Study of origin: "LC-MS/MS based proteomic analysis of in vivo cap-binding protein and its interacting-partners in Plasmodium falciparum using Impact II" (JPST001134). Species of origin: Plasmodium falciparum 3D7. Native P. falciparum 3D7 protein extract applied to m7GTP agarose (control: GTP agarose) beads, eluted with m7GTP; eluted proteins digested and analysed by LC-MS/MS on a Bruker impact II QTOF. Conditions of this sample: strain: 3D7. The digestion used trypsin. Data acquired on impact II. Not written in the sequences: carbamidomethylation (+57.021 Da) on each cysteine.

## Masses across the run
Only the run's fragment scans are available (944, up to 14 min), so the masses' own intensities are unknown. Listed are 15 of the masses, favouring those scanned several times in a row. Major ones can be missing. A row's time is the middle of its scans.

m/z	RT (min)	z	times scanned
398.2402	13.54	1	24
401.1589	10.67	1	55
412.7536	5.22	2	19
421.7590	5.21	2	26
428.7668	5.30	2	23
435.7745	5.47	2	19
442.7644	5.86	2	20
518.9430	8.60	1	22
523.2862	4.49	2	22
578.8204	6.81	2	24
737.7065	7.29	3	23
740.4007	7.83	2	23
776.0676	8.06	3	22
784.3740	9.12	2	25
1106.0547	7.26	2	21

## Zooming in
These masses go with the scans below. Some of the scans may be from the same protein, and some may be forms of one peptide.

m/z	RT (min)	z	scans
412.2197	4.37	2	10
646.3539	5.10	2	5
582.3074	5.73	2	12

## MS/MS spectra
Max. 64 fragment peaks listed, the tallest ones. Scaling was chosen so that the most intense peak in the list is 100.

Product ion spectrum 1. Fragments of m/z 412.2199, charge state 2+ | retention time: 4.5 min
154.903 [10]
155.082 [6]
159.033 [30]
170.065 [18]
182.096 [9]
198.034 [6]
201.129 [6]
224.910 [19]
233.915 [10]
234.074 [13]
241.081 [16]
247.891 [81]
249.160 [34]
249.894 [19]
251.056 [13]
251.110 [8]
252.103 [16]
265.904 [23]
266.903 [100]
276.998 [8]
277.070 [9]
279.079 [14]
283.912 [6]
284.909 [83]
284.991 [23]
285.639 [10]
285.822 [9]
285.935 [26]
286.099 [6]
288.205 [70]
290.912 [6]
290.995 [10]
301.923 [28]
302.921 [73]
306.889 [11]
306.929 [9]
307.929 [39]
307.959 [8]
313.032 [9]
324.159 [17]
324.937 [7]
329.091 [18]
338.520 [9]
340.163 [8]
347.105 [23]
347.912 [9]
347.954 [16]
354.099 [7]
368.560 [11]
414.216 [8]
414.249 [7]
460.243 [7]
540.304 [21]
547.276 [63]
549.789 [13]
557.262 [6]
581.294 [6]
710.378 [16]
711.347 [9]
Top candidate: LYSGDIR (fairly high, 90%)
Annotation: a2 (249.16); y2 (288.21); y4 (460.24); y5 (547.28)

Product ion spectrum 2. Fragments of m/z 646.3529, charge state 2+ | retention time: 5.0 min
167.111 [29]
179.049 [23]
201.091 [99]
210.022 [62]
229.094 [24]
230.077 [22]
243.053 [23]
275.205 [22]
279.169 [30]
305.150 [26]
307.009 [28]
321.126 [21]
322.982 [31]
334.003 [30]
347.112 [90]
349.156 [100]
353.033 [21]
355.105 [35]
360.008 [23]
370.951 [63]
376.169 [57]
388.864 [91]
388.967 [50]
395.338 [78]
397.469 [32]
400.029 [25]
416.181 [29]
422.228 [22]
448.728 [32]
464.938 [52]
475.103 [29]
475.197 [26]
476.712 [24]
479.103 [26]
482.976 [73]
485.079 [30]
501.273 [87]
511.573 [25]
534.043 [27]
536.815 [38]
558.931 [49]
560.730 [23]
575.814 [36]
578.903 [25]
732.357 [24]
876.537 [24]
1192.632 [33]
Top candidate: VSDNLIFNNKK (fairly high, 90%)
Annotation: y2 (275.21); b4 (416.18); y7 (876.54); y10 (1192.63)

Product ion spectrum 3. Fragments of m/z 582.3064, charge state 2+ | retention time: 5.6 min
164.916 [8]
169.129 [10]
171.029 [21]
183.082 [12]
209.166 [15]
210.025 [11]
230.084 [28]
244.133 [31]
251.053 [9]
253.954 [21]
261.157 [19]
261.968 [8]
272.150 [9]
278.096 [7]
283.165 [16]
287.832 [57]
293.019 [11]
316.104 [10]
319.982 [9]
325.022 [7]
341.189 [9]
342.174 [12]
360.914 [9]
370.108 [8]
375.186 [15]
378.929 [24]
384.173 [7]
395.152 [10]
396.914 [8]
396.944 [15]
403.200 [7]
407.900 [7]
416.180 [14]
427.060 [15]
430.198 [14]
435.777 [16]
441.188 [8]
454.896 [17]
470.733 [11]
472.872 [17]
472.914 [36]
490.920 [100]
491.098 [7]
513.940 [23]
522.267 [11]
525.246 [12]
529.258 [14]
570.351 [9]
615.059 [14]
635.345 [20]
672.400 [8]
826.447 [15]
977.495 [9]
Top candidate: VSDNLIFNNK (fairly high, 90%)
Annotation: y2-NH3 (244.13); y2 (261.16); b4 (416.18); y4 (522.27); b5 (529.26); y5 (635.35); y8 (977.50)

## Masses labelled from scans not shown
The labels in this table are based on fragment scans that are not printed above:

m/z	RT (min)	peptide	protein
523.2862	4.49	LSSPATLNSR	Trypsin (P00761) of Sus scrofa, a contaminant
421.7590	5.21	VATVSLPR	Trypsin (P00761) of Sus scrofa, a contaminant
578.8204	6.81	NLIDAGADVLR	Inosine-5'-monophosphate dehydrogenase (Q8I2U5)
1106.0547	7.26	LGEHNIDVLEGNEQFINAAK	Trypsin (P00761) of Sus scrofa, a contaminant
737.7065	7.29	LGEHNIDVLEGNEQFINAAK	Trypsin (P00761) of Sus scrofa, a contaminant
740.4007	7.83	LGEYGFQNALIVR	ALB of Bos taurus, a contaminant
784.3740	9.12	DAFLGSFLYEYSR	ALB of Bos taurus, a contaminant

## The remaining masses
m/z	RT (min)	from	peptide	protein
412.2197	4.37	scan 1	LYSGDIR	Inosine-5'-monophosphate dehydrogenase (Q8I2U5)
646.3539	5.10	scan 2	VSDNLIFNNKK	Inosine-5'-monophosphate dehydrogenase (Q8I2U5)
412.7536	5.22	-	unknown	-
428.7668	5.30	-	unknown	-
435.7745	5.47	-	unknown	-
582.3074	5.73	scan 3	VSDNLIFNNK	Inosine-5'-monophosphate dehydrogenase (Q8I2U5)
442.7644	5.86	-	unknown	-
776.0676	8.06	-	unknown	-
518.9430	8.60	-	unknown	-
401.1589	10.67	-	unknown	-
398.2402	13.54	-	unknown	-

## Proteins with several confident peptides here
- Scans 1, 2 and 3: 3 peptides of Inosine-5'-monophosphate dehydrogenase (PF3D7_0920800, Q8I2U5). These scans cover residues 477-483 and 497-507 of its 510 residues.